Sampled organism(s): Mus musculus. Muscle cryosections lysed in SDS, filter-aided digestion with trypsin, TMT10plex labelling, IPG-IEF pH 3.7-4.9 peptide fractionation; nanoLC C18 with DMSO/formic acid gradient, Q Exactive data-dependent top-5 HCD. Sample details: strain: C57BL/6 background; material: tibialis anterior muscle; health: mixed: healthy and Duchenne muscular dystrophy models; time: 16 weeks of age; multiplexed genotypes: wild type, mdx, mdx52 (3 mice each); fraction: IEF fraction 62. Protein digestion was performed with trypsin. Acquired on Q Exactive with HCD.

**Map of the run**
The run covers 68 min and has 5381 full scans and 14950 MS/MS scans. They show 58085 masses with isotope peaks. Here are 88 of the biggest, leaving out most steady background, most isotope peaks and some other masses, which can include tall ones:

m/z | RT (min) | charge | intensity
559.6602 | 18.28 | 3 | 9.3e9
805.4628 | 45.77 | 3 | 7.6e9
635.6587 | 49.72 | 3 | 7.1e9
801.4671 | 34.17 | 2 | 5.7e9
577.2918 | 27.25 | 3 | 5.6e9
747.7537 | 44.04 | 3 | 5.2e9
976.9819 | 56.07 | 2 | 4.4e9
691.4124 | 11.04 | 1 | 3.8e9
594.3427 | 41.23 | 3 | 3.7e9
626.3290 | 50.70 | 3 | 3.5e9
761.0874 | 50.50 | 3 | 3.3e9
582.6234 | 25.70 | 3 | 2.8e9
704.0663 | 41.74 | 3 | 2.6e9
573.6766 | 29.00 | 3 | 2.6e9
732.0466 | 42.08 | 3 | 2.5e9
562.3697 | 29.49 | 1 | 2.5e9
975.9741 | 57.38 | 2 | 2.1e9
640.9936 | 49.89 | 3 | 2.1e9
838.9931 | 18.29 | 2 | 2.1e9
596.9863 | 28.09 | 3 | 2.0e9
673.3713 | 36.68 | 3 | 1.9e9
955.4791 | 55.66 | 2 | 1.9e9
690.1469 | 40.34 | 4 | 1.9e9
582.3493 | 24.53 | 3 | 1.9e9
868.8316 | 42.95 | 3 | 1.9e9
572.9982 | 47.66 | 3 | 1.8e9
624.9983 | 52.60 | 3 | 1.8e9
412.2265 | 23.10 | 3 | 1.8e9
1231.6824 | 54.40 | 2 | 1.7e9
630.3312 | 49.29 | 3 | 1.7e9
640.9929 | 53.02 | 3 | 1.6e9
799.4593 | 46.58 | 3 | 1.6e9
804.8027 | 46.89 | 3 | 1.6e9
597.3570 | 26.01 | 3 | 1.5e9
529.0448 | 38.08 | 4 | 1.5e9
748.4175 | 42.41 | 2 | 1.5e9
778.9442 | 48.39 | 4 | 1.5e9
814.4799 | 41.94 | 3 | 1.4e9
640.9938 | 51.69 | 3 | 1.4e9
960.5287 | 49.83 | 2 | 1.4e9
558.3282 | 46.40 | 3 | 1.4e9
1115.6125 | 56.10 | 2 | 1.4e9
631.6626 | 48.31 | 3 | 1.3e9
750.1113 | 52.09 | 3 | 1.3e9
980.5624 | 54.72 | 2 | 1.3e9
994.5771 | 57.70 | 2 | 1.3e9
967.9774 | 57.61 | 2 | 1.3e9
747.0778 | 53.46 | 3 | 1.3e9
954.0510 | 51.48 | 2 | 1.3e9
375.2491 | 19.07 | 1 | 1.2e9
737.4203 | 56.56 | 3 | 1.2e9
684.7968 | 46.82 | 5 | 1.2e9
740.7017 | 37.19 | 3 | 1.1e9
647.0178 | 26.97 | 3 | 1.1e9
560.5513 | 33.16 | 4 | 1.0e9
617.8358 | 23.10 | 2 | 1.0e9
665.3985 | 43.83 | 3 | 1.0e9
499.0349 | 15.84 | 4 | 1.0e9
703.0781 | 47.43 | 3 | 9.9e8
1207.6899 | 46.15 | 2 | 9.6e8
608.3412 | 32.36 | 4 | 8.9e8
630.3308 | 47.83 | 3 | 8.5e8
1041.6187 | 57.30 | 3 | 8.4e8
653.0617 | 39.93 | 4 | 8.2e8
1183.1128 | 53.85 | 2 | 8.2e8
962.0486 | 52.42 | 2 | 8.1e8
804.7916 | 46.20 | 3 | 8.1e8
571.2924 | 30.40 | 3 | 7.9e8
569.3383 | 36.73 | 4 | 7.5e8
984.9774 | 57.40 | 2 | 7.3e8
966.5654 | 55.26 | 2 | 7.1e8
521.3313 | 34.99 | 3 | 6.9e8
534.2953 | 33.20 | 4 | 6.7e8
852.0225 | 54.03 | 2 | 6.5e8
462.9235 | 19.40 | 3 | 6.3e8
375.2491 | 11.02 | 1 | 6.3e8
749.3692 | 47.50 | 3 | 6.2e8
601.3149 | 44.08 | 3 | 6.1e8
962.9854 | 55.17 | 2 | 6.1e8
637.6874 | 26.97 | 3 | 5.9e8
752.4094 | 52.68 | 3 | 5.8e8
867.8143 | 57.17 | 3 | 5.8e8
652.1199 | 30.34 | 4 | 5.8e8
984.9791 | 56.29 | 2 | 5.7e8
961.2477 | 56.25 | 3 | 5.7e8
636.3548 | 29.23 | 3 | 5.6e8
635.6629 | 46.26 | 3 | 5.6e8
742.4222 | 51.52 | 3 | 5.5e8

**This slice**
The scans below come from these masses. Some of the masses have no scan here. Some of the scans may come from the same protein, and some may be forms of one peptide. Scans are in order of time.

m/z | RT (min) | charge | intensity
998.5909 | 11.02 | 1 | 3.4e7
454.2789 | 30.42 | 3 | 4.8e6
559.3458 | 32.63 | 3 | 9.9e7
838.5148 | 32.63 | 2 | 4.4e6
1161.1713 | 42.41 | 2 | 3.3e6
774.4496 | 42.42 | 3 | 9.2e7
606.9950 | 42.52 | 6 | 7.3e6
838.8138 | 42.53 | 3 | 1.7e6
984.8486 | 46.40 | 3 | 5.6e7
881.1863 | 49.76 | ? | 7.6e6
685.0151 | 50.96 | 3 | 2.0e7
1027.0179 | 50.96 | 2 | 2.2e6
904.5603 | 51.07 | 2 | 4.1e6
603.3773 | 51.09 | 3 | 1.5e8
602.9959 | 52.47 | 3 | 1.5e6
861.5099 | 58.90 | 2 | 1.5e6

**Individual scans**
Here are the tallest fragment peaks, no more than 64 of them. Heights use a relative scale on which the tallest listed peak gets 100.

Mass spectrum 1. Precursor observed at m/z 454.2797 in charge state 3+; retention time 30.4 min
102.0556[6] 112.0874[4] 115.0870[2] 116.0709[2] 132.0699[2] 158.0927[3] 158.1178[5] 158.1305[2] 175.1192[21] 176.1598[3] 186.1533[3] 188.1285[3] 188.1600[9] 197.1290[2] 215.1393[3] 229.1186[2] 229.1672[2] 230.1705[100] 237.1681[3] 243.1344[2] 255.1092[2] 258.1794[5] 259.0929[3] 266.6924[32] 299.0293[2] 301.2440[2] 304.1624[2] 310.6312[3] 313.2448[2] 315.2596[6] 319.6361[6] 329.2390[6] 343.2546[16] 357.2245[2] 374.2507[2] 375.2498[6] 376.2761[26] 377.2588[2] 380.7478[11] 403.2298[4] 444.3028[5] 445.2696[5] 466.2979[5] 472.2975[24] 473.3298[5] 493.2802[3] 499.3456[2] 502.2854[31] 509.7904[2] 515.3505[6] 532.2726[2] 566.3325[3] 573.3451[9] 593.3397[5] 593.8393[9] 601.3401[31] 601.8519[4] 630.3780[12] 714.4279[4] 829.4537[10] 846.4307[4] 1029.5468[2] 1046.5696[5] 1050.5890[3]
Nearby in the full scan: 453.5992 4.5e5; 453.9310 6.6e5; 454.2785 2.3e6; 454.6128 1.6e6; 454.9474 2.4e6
Best candidate: [TMT6plex]-LEEIDRK[TMT6plex]
Confidence in the match: 90%
Not ruled out: [TMT6plex]-LEEVERK[TMT6plex] - 10%
From: Signal transducing adapter molecule 2 (Stam2, O88811)
Annotated peaks (top candidate): 102.0556 immonium E | 112.0874 immonium R-NH3 | 215.1393 int EI-CO | 229.1186 int ID | 230.1705 cleaved tag | 243.1344 int EI | 258.1794 y2-NH3²⁺ | 259.0929 int EE | 266.6924 y2²⁺ | 315.2596 a1 | 343.2546 b1 | 376.2761 y1 | 380.7478 y4²⁺ | 444.3028 a2 | 445.2696 y5²⁺ | 472.2975 b2 | 493.2802 b6²⁺ | 509.7904 y6²⁺ | 515.3505 y2-NH3 | 573.3451 a3 | 601.3401 b3 | 630.3780 y3-NH3 | 714.4279 b4 | 829.4537 b5

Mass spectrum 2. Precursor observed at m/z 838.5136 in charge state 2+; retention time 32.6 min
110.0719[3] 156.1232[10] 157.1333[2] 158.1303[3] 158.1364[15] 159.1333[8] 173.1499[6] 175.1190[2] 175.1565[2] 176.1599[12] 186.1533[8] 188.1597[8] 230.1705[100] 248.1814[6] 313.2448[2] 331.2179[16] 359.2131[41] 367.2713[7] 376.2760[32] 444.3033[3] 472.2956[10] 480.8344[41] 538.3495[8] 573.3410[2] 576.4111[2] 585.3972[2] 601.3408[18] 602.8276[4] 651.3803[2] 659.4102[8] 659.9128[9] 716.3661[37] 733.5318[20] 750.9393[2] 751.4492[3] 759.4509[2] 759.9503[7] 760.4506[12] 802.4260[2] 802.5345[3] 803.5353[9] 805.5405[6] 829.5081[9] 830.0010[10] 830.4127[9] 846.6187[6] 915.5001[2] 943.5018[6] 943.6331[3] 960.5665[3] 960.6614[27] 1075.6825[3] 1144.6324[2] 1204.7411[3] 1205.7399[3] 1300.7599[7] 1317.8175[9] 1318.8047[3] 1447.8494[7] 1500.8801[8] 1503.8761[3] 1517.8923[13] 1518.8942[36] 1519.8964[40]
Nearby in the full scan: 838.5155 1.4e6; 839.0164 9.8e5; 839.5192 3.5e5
Best candidate: [TMT6plex]-ELEDNLK[TMT6plex]K[TMT6plex]
Confidence in the match: 99%
Not ruled out: nothing close
From: Laminin subunit alpha-2 (Lama2, Q60675)
Annotated peaks: 230.1705 cleaved tag | 331.2179 a1 | 359.2131 b1 | 376.2760 y1 | 444.3033 a2 | 472.2956 b2 | 480.8344 y4²⁺ | 538.3495 y5²⁺ | 573.3410 a3 | 585.3972 int NLK[TMT6plex] | 601.3408 b3 | 659.4102 y7²⁺ | 659.9128 y7²⁺ M+1 | 716.3661 b4 | 733.5318 y2 | 829.5081 p-H2O²⁺ | 830.0010 p-NH3²⁺ | 830.4127 b5 | 846.6187 y3 | 915.5001 a6 | 943.5018 b6 | 943.6331 y4-NH3 | 960.6614 y4 | 1075.6825 y5 | 1204.7411 y6 | 1205.7399 y6 M+1 | 1300.7599 b7 | 1317.8175 y7

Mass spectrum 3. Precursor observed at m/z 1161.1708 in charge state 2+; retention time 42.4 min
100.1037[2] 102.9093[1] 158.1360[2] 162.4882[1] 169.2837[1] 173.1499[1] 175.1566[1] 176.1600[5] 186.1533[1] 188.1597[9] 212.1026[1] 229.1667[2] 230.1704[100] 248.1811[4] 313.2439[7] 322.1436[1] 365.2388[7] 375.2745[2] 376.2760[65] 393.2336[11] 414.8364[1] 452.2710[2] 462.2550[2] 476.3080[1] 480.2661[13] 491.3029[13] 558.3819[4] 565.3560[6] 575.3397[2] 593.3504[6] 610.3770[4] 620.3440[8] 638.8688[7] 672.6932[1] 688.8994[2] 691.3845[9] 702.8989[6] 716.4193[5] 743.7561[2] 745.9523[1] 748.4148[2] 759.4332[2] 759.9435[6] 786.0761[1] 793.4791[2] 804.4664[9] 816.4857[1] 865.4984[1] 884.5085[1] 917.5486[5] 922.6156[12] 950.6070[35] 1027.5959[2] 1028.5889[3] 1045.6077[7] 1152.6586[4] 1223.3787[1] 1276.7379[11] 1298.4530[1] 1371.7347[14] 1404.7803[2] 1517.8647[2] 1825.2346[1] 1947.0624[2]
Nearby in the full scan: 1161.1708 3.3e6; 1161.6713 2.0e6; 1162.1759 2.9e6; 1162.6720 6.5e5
Best candidate: [TMT6plex]-YSLK[TMT6plex]PNDQILAEDK[TMT6plex]
Confidence in the match: 99%
Not ruled out: nothing close
From: Adenosine kinase (Adk, P55264)
Annotated peaks: 212.1026 int PN | 230.1704 cleaved tag | 365.2388 a1 | 376.2760 y1 | 393.2336 b1 | 452.2710 a2 | 462.2550 b2-H2O | 480.2661 b2 | 491.3029 y2 | 558.3819 int SLK[TMT6plex] | 565.3560 a3 | 575.3397 b3-H2O | 593.3504 b3 | 620.3440 y3 | 638.8688 b7²⁺ | 691.3845 y4 | 702.8989 b8²⁺ | 759.4332 b9²⁺ | 804.4664 y5 | 917.5486 y6 | 922.6156 a4 | 950.6070 b4 | 1027.5959 y7-H2O | 1028.5889 y7-NH3 | 1045.6077 y7 | 1152.6586 p-NH3²⁺ | 1276.7379 b7 | 1371.7347 y10 | 1404.7803 b8 | 1517.8647 b9

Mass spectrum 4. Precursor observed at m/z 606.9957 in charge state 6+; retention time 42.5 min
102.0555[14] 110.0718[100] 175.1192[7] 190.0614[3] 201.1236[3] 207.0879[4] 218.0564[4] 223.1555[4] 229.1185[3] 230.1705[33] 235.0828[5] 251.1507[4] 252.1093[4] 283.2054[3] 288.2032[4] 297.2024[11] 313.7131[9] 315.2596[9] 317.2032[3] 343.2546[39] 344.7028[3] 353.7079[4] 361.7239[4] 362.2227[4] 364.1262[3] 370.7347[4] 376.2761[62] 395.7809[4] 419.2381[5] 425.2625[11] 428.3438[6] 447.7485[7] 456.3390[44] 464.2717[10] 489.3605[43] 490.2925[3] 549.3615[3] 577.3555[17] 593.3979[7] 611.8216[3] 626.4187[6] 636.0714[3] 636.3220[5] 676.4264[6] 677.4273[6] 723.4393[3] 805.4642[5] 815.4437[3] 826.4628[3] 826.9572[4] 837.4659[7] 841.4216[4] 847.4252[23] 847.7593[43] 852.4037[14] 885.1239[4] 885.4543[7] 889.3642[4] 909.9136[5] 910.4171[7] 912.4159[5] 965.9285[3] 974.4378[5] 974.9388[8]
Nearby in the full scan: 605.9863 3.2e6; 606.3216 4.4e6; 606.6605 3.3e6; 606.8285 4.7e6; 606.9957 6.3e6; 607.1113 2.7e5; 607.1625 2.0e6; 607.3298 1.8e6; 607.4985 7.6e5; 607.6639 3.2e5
Best candidate: [TMT6plex]-LIHEDGIIRPYDRQESEGSDLLENHIK[TMT6plex] at M+2
Confidence in the match: 98%
Not ruled out: nothing close
From: Intermembrane lipid transfer protein VPS13C (Vps13c, Q8BX70)
Annotated peaks: 102.0555 immonium E | 110.0718 immonium H | 201.1236 int DL-CO | 223.1555 int IH-CO | 229.1185 int DL | 230.1705 cleaved tag | 251.1507 int IH | 252.1093 int NH | 297.2024 b3²⁺ | 313.7131 y3²⁺ | 315.2596 a1 | 343.2546 b1 | 361.7239 b4²⁺ | 362.2227 y4-NH3²⁺ | 370.7347 y4²⁺ | 376.2761 y1 | 419.2381 b5²⁺ | 428.3438 a2 | 447.7485 b6²⁺ | 456.3390 b2 | 489.3605 y2 | 593.3979 b3 | 626.4187 y3 | 723.4393 y4-NH3 | 826.4628 b12²⁺ | 826.9572 b12²⁺ M+1 | 837.4659 b5 | 847.4252 b20³⁺ | 847.7593 b20³⁺ M+1 | 885.1239 b21³⁺ | 885.4543 b21³⁺ M+1

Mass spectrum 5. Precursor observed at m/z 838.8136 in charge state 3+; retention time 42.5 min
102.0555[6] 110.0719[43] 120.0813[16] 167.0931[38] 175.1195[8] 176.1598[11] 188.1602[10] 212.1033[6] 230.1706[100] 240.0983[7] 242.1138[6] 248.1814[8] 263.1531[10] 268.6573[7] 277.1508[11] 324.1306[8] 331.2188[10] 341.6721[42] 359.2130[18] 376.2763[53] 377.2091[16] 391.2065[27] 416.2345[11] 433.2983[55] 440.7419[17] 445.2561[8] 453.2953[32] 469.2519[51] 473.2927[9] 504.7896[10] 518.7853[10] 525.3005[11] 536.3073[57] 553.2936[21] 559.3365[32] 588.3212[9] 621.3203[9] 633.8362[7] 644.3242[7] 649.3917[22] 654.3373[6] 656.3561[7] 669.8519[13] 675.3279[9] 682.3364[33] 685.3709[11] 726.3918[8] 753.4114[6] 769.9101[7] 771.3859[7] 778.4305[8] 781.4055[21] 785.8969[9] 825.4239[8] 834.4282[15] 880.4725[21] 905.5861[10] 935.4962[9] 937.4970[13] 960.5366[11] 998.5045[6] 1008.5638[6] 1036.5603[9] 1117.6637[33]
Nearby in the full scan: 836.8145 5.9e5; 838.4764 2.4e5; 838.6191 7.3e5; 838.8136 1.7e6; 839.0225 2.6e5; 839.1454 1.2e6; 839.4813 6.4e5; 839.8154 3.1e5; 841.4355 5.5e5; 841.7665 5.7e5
Best candidate: [TMT6plex]-EGHEVVGVFTIPDK[TMT6plex]DGK[TMT6plex]
Confidence in the match: 99%
Not ruled out: nothing close
From: Cytosolic 10-formyltetrahydrofolate dehydrogenase (Aldh1l1, Q8R0Y6)
Annotated peaks: 102.0555 immonium E | 110.0719 immonium H | 120.0813 immonium F | 230.1706 cleaved tag | 277.1508 b3²⁺ | 324.1306 int GHE | 331.2188 a1 | 341.6721 b4²⁺ | 359.2130 b1 | 376.2763 y1 | 391.2065 b5²⁺ | 416.2345 b2 | 433.2983 y2 | 440.7419 b6²⁺ | 453.2953 y4²⁺ | 469.2519 b7²⁺ | 473.2927 int DK[TMT6plex] | 518.7853 b8²⁺ | 525.3005 a3 | 553.2936 b3 | 559.3365 y6²⁺ | 588.3212 int DK[TMT6plex]D | 633.8362 b10-H2O²⁺ | 654.3373 a4 | 682.3364 b4 | 685.3709 int PDK[TMT6plex]D | 753.4114 a5 | 781.4055 b5 | 880.4725 b6 | 905.5861 y4 | 937.4970 b7 | 1008.5638 a8 | 1036.5603 b8 | 1117.6637 y6

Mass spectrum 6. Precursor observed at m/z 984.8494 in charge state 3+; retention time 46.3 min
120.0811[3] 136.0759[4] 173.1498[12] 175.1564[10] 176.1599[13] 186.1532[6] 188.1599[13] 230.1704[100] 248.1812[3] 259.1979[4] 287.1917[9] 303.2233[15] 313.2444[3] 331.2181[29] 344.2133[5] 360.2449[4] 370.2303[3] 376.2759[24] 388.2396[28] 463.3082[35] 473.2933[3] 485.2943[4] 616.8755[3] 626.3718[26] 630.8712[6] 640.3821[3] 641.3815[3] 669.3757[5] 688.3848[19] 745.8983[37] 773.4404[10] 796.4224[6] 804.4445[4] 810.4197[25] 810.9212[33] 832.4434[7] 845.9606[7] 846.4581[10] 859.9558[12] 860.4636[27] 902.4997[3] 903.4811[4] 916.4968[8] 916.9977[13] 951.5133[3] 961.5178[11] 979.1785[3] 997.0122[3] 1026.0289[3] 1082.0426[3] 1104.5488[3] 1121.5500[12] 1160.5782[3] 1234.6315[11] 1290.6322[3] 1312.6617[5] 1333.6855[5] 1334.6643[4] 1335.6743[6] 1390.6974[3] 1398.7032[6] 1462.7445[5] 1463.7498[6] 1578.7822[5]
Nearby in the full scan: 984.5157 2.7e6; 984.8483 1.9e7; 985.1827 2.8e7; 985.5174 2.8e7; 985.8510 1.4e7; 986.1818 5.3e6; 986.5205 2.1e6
Best candidate: [TMT6plex]-TGPPSYAK[TMT6plex]DDEVIC[Carbamidomethyl]TSFYSK[TMT6plex]
Confidence in the match: 99%
Not ruled out: nothing close
From: Laminin subunit alpha-2 (Lama2, Q60675)
Annotated peaks: 120.0811 immonium F | 136.0759 immonium Y | 230.1704 cleaved tag | 303.2233 a1 | 331.2181 b1 | 360.2449 a2 | 370.2303 b2-H2O | 376.2759 y1 | 388.2396 b2 | 463.3082 y2 | 473.2933 int K[TMT6plex]D | 485.2943 b3 | 626.3718 y3 | 630.8712 b8²⁺ | 641.3815 a5 | 669.3757 b5 | 688.3848 b9²⁺ | 745.8983 b10²⁺ | 773.4404 y4 | 804.4445 a6 | 810.4197 b11²⁺ | 810.9212 b11²⁺ M+1 | 832.4434 b6 | 859.9558 b12²⁺ | 860.4636 y5 | 903.4811 b7 | 916.4968 b13²⁺ | 916.9977 b13²⁺ M+1 | 961.5178 y6 | 979.1785 p-NH3³⁺ | 1082.0426 b16-NH3²⁺ | 1121.5500 y7 | 1234.6315 y8 | 1462.7445 y10 | 1463.7498 y10 M+1

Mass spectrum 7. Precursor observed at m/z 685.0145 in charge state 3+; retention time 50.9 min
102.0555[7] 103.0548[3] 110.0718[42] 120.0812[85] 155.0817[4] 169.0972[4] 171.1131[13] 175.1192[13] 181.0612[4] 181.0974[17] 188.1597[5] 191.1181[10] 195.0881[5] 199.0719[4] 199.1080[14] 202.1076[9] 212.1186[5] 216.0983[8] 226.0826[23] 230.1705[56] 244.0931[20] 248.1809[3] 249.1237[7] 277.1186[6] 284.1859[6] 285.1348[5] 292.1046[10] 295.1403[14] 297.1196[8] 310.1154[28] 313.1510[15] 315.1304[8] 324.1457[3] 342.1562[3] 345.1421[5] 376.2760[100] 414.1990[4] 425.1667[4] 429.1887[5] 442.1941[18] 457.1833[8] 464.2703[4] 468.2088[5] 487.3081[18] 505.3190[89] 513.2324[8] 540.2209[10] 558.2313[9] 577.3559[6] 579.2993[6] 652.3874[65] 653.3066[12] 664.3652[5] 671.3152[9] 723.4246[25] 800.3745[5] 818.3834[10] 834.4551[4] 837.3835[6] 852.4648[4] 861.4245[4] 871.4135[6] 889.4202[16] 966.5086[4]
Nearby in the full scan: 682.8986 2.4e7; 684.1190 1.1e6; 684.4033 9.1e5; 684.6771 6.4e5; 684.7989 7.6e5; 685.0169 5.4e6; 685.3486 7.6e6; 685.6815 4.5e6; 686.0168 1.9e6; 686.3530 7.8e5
Best candidate: DGHFTLFAPTNEAFEK[TMT6plex]
Confidence in the match: 99%
Not ruled out: nothing close
From: Periostin (Postn, Q62009)
Annotated peaks: 102.0555 immonium E | 110.0718 immonium H | 120.0812 immonium F | 169.0972 int AP | 171.1131 int PT-CO | 181.0974 int PT-H2O | 195.0881 int GH | 199.1080 int PT | 216.0983 int TN | 226.0826 int NE-H2O | 230.1705 cleaved tag | 244.0931 int NE | 249.1237 int FT | 277.1186 int FE | 285.1348 int HF | 292.1046 b3-H2O | 295.1403 int PTN-H2O | 297.1196 int NEA-H2O | 310.1154 b3 | 313.1510 int PTN | 315.1304 int NEA | 342.1562 int GHF | 345.1421 int TNE | 376.2760 y1 | 429.1887 a4 | 442.1941 int PTNE | 457.1833 b4 | 487.3081 y2-H2O | 505.3190 y2 | 513.2324 int PTNEA | 540.2209 b5-H2O | 558.2313 b5 | 652.3874 y3 | 653.3066 b6-H2O | 671.3152 b6 | 723.4246 y4 | 800.3745 b7-H2O | 818.3834 b7 | 834.4551 y5-H2O | 852.4648 y5 | 861.4245 a8 | 871.4135 b8-H2O | 889.4202 b8 | 966.5086 y6

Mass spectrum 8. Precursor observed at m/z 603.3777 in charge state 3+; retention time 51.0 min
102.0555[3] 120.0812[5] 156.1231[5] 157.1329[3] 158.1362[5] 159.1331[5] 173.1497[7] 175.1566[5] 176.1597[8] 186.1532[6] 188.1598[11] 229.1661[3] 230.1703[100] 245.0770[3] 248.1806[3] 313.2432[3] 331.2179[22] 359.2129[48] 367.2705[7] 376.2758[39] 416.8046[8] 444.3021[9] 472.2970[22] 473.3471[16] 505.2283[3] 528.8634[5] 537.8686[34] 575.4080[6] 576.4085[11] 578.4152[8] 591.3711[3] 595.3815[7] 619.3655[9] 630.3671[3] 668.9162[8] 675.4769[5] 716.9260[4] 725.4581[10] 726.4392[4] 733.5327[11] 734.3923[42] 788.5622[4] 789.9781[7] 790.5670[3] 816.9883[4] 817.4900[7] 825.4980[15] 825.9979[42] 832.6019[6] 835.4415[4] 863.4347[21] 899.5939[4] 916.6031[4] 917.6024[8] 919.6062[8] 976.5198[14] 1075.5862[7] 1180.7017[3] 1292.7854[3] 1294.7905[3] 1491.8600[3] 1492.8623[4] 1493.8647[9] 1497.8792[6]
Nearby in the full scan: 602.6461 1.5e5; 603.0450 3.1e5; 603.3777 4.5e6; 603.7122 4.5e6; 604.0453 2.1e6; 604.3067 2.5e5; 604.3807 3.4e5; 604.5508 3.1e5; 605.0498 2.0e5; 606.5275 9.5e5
Best candidate: [TMT6plex]-ELFDELVK[TMT6plex]K[TMT6plex]
Confidence in the match: 99%
Not ruled out: nothing close
From: Adenosine kinase (Adk, P55264)
Annotated peaks: 102.0555 immonium E | 120.0812 immonium F | 230.1703 cleaved tag | 245.0770 int DE | 331.2179 a1 | 359.2129 b1 | 367.2705 y2²⁺ | 376.2758 y1 | 416.8046 y3²⁺ | 444.3021 a2 | 472.2970 b2 | 473.3471 y4²⁺ | 505.2283 int LFDE | 528.8634 y5-H2O²⁺ | 537.8686 y5²⁺ | 591.3711 a3 | 595.3815 y6²⁺ | 619.3655 b3 | 668.9162 y7²⁺ | 716.9260 b8²⁺ | 725.4581 y8²⁺ | 733.5327 y2 | 734.3923 b4 | 832.6019 y3 | 835.4415 a5 | 863.4347 b5 | 976.5198 b6 | 1075.5862 b7

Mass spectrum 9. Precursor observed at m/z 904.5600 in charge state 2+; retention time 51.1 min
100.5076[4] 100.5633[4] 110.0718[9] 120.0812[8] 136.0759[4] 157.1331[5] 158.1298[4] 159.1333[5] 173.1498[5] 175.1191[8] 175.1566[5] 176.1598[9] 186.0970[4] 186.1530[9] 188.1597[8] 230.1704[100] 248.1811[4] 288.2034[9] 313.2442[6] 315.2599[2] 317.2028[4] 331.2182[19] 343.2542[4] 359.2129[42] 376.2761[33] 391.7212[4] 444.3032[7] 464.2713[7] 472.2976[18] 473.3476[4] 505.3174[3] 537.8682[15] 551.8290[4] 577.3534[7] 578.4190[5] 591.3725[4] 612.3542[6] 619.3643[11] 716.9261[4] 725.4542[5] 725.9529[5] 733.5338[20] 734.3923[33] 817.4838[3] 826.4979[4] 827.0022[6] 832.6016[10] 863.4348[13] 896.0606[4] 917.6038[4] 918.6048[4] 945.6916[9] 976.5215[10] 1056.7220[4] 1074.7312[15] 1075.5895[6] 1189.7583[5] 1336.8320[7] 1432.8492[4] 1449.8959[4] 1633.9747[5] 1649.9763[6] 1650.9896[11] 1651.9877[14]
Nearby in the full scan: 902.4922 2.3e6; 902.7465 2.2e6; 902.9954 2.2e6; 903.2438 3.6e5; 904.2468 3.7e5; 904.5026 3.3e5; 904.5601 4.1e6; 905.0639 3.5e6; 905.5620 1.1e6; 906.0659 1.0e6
Same neutral mass as scan 8, at another charge and at about the same time. The peaks in common include scan 8's b7, b8²⁺, y1, y2, y3, y4²⁺, y5²⁺ and y8²⁺.
Best candidate: [TMT6plex]-ELFDELVK[TMT6plex]K[TMT6plex]
Confidence in the match: 99%
Not ruled out: nothing close
From: Adenosine kinase (Adk, P55264)
Annotated peaks: 120.0812 immonium F | 230.1704 cleaved tag | 331.2182 a1 | 359.2129 b1 | 376.2761 y1 | 444.3032 a2 | 472.2976 b2 | 473.3476 y4²⁺ | 537.8682 y5²⁺ | 591.3725 a3 | 619.3643 b3 | 716.9261 b8²⁺ | 725.4542 y8²⁺ | 725.9529 y8²⁺ M+1 | 733.5338 y2 | 734.3923 b4 | 832.6016 y3 | 863.4348 b5 | 945.6916 y4 | 976.5215 b6 | 1056.7220 y5-H2O | 1074.7312 y5 | 1075.5895 b7 | 1189.7583 y6 | 1336.8320 y7 | 1432.8492 b8

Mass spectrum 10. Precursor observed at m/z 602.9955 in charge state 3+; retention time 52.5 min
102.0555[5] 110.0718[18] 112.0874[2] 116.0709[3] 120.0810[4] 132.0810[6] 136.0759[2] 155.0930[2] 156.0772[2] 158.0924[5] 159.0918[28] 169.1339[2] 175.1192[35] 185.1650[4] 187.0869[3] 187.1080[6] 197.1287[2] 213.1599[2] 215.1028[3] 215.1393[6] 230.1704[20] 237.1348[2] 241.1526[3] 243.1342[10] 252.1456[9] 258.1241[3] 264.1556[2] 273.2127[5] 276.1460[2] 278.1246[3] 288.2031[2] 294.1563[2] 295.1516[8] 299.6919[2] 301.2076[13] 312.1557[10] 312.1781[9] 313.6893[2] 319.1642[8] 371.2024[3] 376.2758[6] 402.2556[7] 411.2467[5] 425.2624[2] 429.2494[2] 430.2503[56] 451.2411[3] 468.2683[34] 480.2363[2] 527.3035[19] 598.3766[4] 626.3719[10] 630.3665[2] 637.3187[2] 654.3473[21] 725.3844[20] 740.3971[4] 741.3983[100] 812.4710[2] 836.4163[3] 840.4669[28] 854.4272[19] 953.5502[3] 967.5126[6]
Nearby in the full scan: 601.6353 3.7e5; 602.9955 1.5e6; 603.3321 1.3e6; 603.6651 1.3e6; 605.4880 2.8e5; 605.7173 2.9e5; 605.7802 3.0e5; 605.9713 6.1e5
Best candidate: [TMT6plex]-AEPVDVLEAWGVHR
Confidence in the match: 99%
Not ruled out: nothing close
From: Collagen type V alpha 3 chain (Col5a3, Q9JLI2)
Annotated peaks: 102.0555 immonium E | 110.0718 immonium H | 112.0874 immonium R-NH3 | 158.0924 y1-NH3 | 159.0918 immonium W | 169.1339 int PV-CO | 175.1192 y1 | 185.1650 int VL-CO | 187.1080 int VD-CO | 197.1287 int PV | 213.1599 int VL | 215.1028 int VD | 215.1393 int LE-CO | 230.1704 cleaved tag | 237.1348 int VH | 243.1342 int LE | 258.1241 int AW | 273.2127 a1 | 294.1563 int GVH | 295.1516 y2-NH3 | 301.2076 b1 | 312.1557 int PVD | 312.1781 y2 | 319.1642 y5-NH3²⁺ | 402.2556 a2 | 411.2467 y3 | 430.2503 b2 | 451.2411 y4-NH3 | 468.2683 y4 | 480.2363 int WGVH | 527.3035 b3 | 598.3766 a4 | 626.3719 b4 | 637.3187 y5-NH3 | 654.3473 y5 | 725.3844 y6 | 741.3983 b5 | 812.4710 a6 | 836.4163 y7-H2O | 840.4669 b6 | 854.4272 y7 | 953.5502 b7 | 967.5126 y8

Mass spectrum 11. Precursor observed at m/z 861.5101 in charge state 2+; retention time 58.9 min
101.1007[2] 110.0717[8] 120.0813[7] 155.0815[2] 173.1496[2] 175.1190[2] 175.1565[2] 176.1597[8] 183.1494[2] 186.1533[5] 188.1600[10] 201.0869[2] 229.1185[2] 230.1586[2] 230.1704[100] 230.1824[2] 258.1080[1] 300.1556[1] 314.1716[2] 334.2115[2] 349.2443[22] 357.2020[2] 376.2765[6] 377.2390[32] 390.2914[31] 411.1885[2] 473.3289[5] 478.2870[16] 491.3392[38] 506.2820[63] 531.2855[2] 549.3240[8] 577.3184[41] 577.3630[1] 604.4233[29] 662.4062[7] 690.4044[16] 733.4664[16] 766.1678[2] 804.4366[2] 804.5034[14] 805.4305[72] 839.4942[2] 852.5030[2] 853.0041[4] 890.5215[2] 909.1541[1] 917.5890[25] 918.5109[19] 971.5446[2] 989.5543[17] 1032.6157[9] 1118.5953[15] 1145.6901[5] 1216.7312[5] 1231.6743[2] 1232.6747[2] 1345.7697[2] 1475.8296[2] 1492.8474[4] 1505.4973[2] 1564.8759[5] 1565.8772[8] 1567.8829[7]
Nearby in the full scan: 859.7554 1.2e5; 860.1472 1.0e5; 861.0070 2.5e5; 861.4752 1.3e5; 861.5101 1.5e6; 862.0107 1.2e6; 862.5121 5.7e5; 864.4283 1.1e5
Best candidate: none found

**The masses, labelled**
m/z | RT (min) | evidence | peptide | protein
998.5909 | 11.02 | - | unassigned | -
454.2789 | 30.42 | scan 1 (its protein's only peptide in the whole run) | [TMT6plex]-LEEIDRK[TMT6plex] | Stam2 (rests on one peptide)
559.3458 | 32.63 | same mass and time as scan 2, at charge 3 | [TMT6plex]-ELEDNLK[TMT6plex]K[TMT6plex] | Lama2
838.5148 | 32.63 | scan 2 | [TMT6plex]-ELEDNLK[TMT6plex]K[TMT6plex] | Lama2
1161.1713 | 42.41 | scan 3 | [TMT6plex]-YSLK[TMT6plex]PNDQILAEDK[TMT6plex] | Adk
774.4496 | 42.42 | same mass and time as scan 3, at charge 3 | [TMT6plex]-YSLK[TMT6plex]PNDQILAEDK[TMT6plex] | Adk
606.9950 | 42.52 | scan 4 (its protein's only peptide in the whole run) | [TMT6plex]-LIHEDGIIRPYDRQESEGSDLLENHIK[TMT6plex] at M+2 | Vps13c (rests on one peptide)
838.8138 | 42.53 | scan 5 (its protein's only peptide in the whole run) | [TMT6plex]-EGHEVVGVFTIPDK[TMT6plex]DGK[TMT6plex] | Aldh1l1 (rests on one peptide)
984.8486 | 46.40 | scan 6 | [TMT6plex]-TGPPSYAK[TMT6plex]DDEVIC[Carbamidomethyl]TSFYSK[TMT6plex] | Lama2
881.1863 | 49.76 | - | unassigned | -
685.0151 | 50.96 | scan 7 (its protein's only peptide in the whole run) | DGHFTLFAPTNEAFEK[TMT6plex] | Postn (rests on one peptide)
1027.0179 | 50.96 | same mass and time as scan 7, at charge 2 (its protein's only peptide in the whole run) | DGHFTLFAPTNEAFEK[TMT6plex] | Postn (rests on one peptide)
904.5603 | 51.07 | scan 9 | [TMT6plex]-ELFDELVK[TMT6plex]K[TMT6plex] | Adk
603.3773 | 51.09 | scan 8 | [TMT6plex]-ELFDELVK[TMT6plex]K[TMT6plex] | Adk
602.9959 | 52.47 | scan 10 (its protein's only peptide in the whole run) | [TMT6plex]-AEPVDVLEAWGVHR | Col5a3 (rests on one peptide)
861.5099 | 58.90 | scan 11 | unassigned | -

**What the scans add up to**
- Scans 2 and 6: 2 peptides of Laminin subunit alpha-2 (Lama2, Q60675). These scans cover residues 182-201 and 2114-2121 of its 3118 residues.
- Scans 3, 8 and 9: 2 peptides of Adenosine kinase (Adk, P55264). These scans cover residues 47-60 and 63-71 of its 361 residues.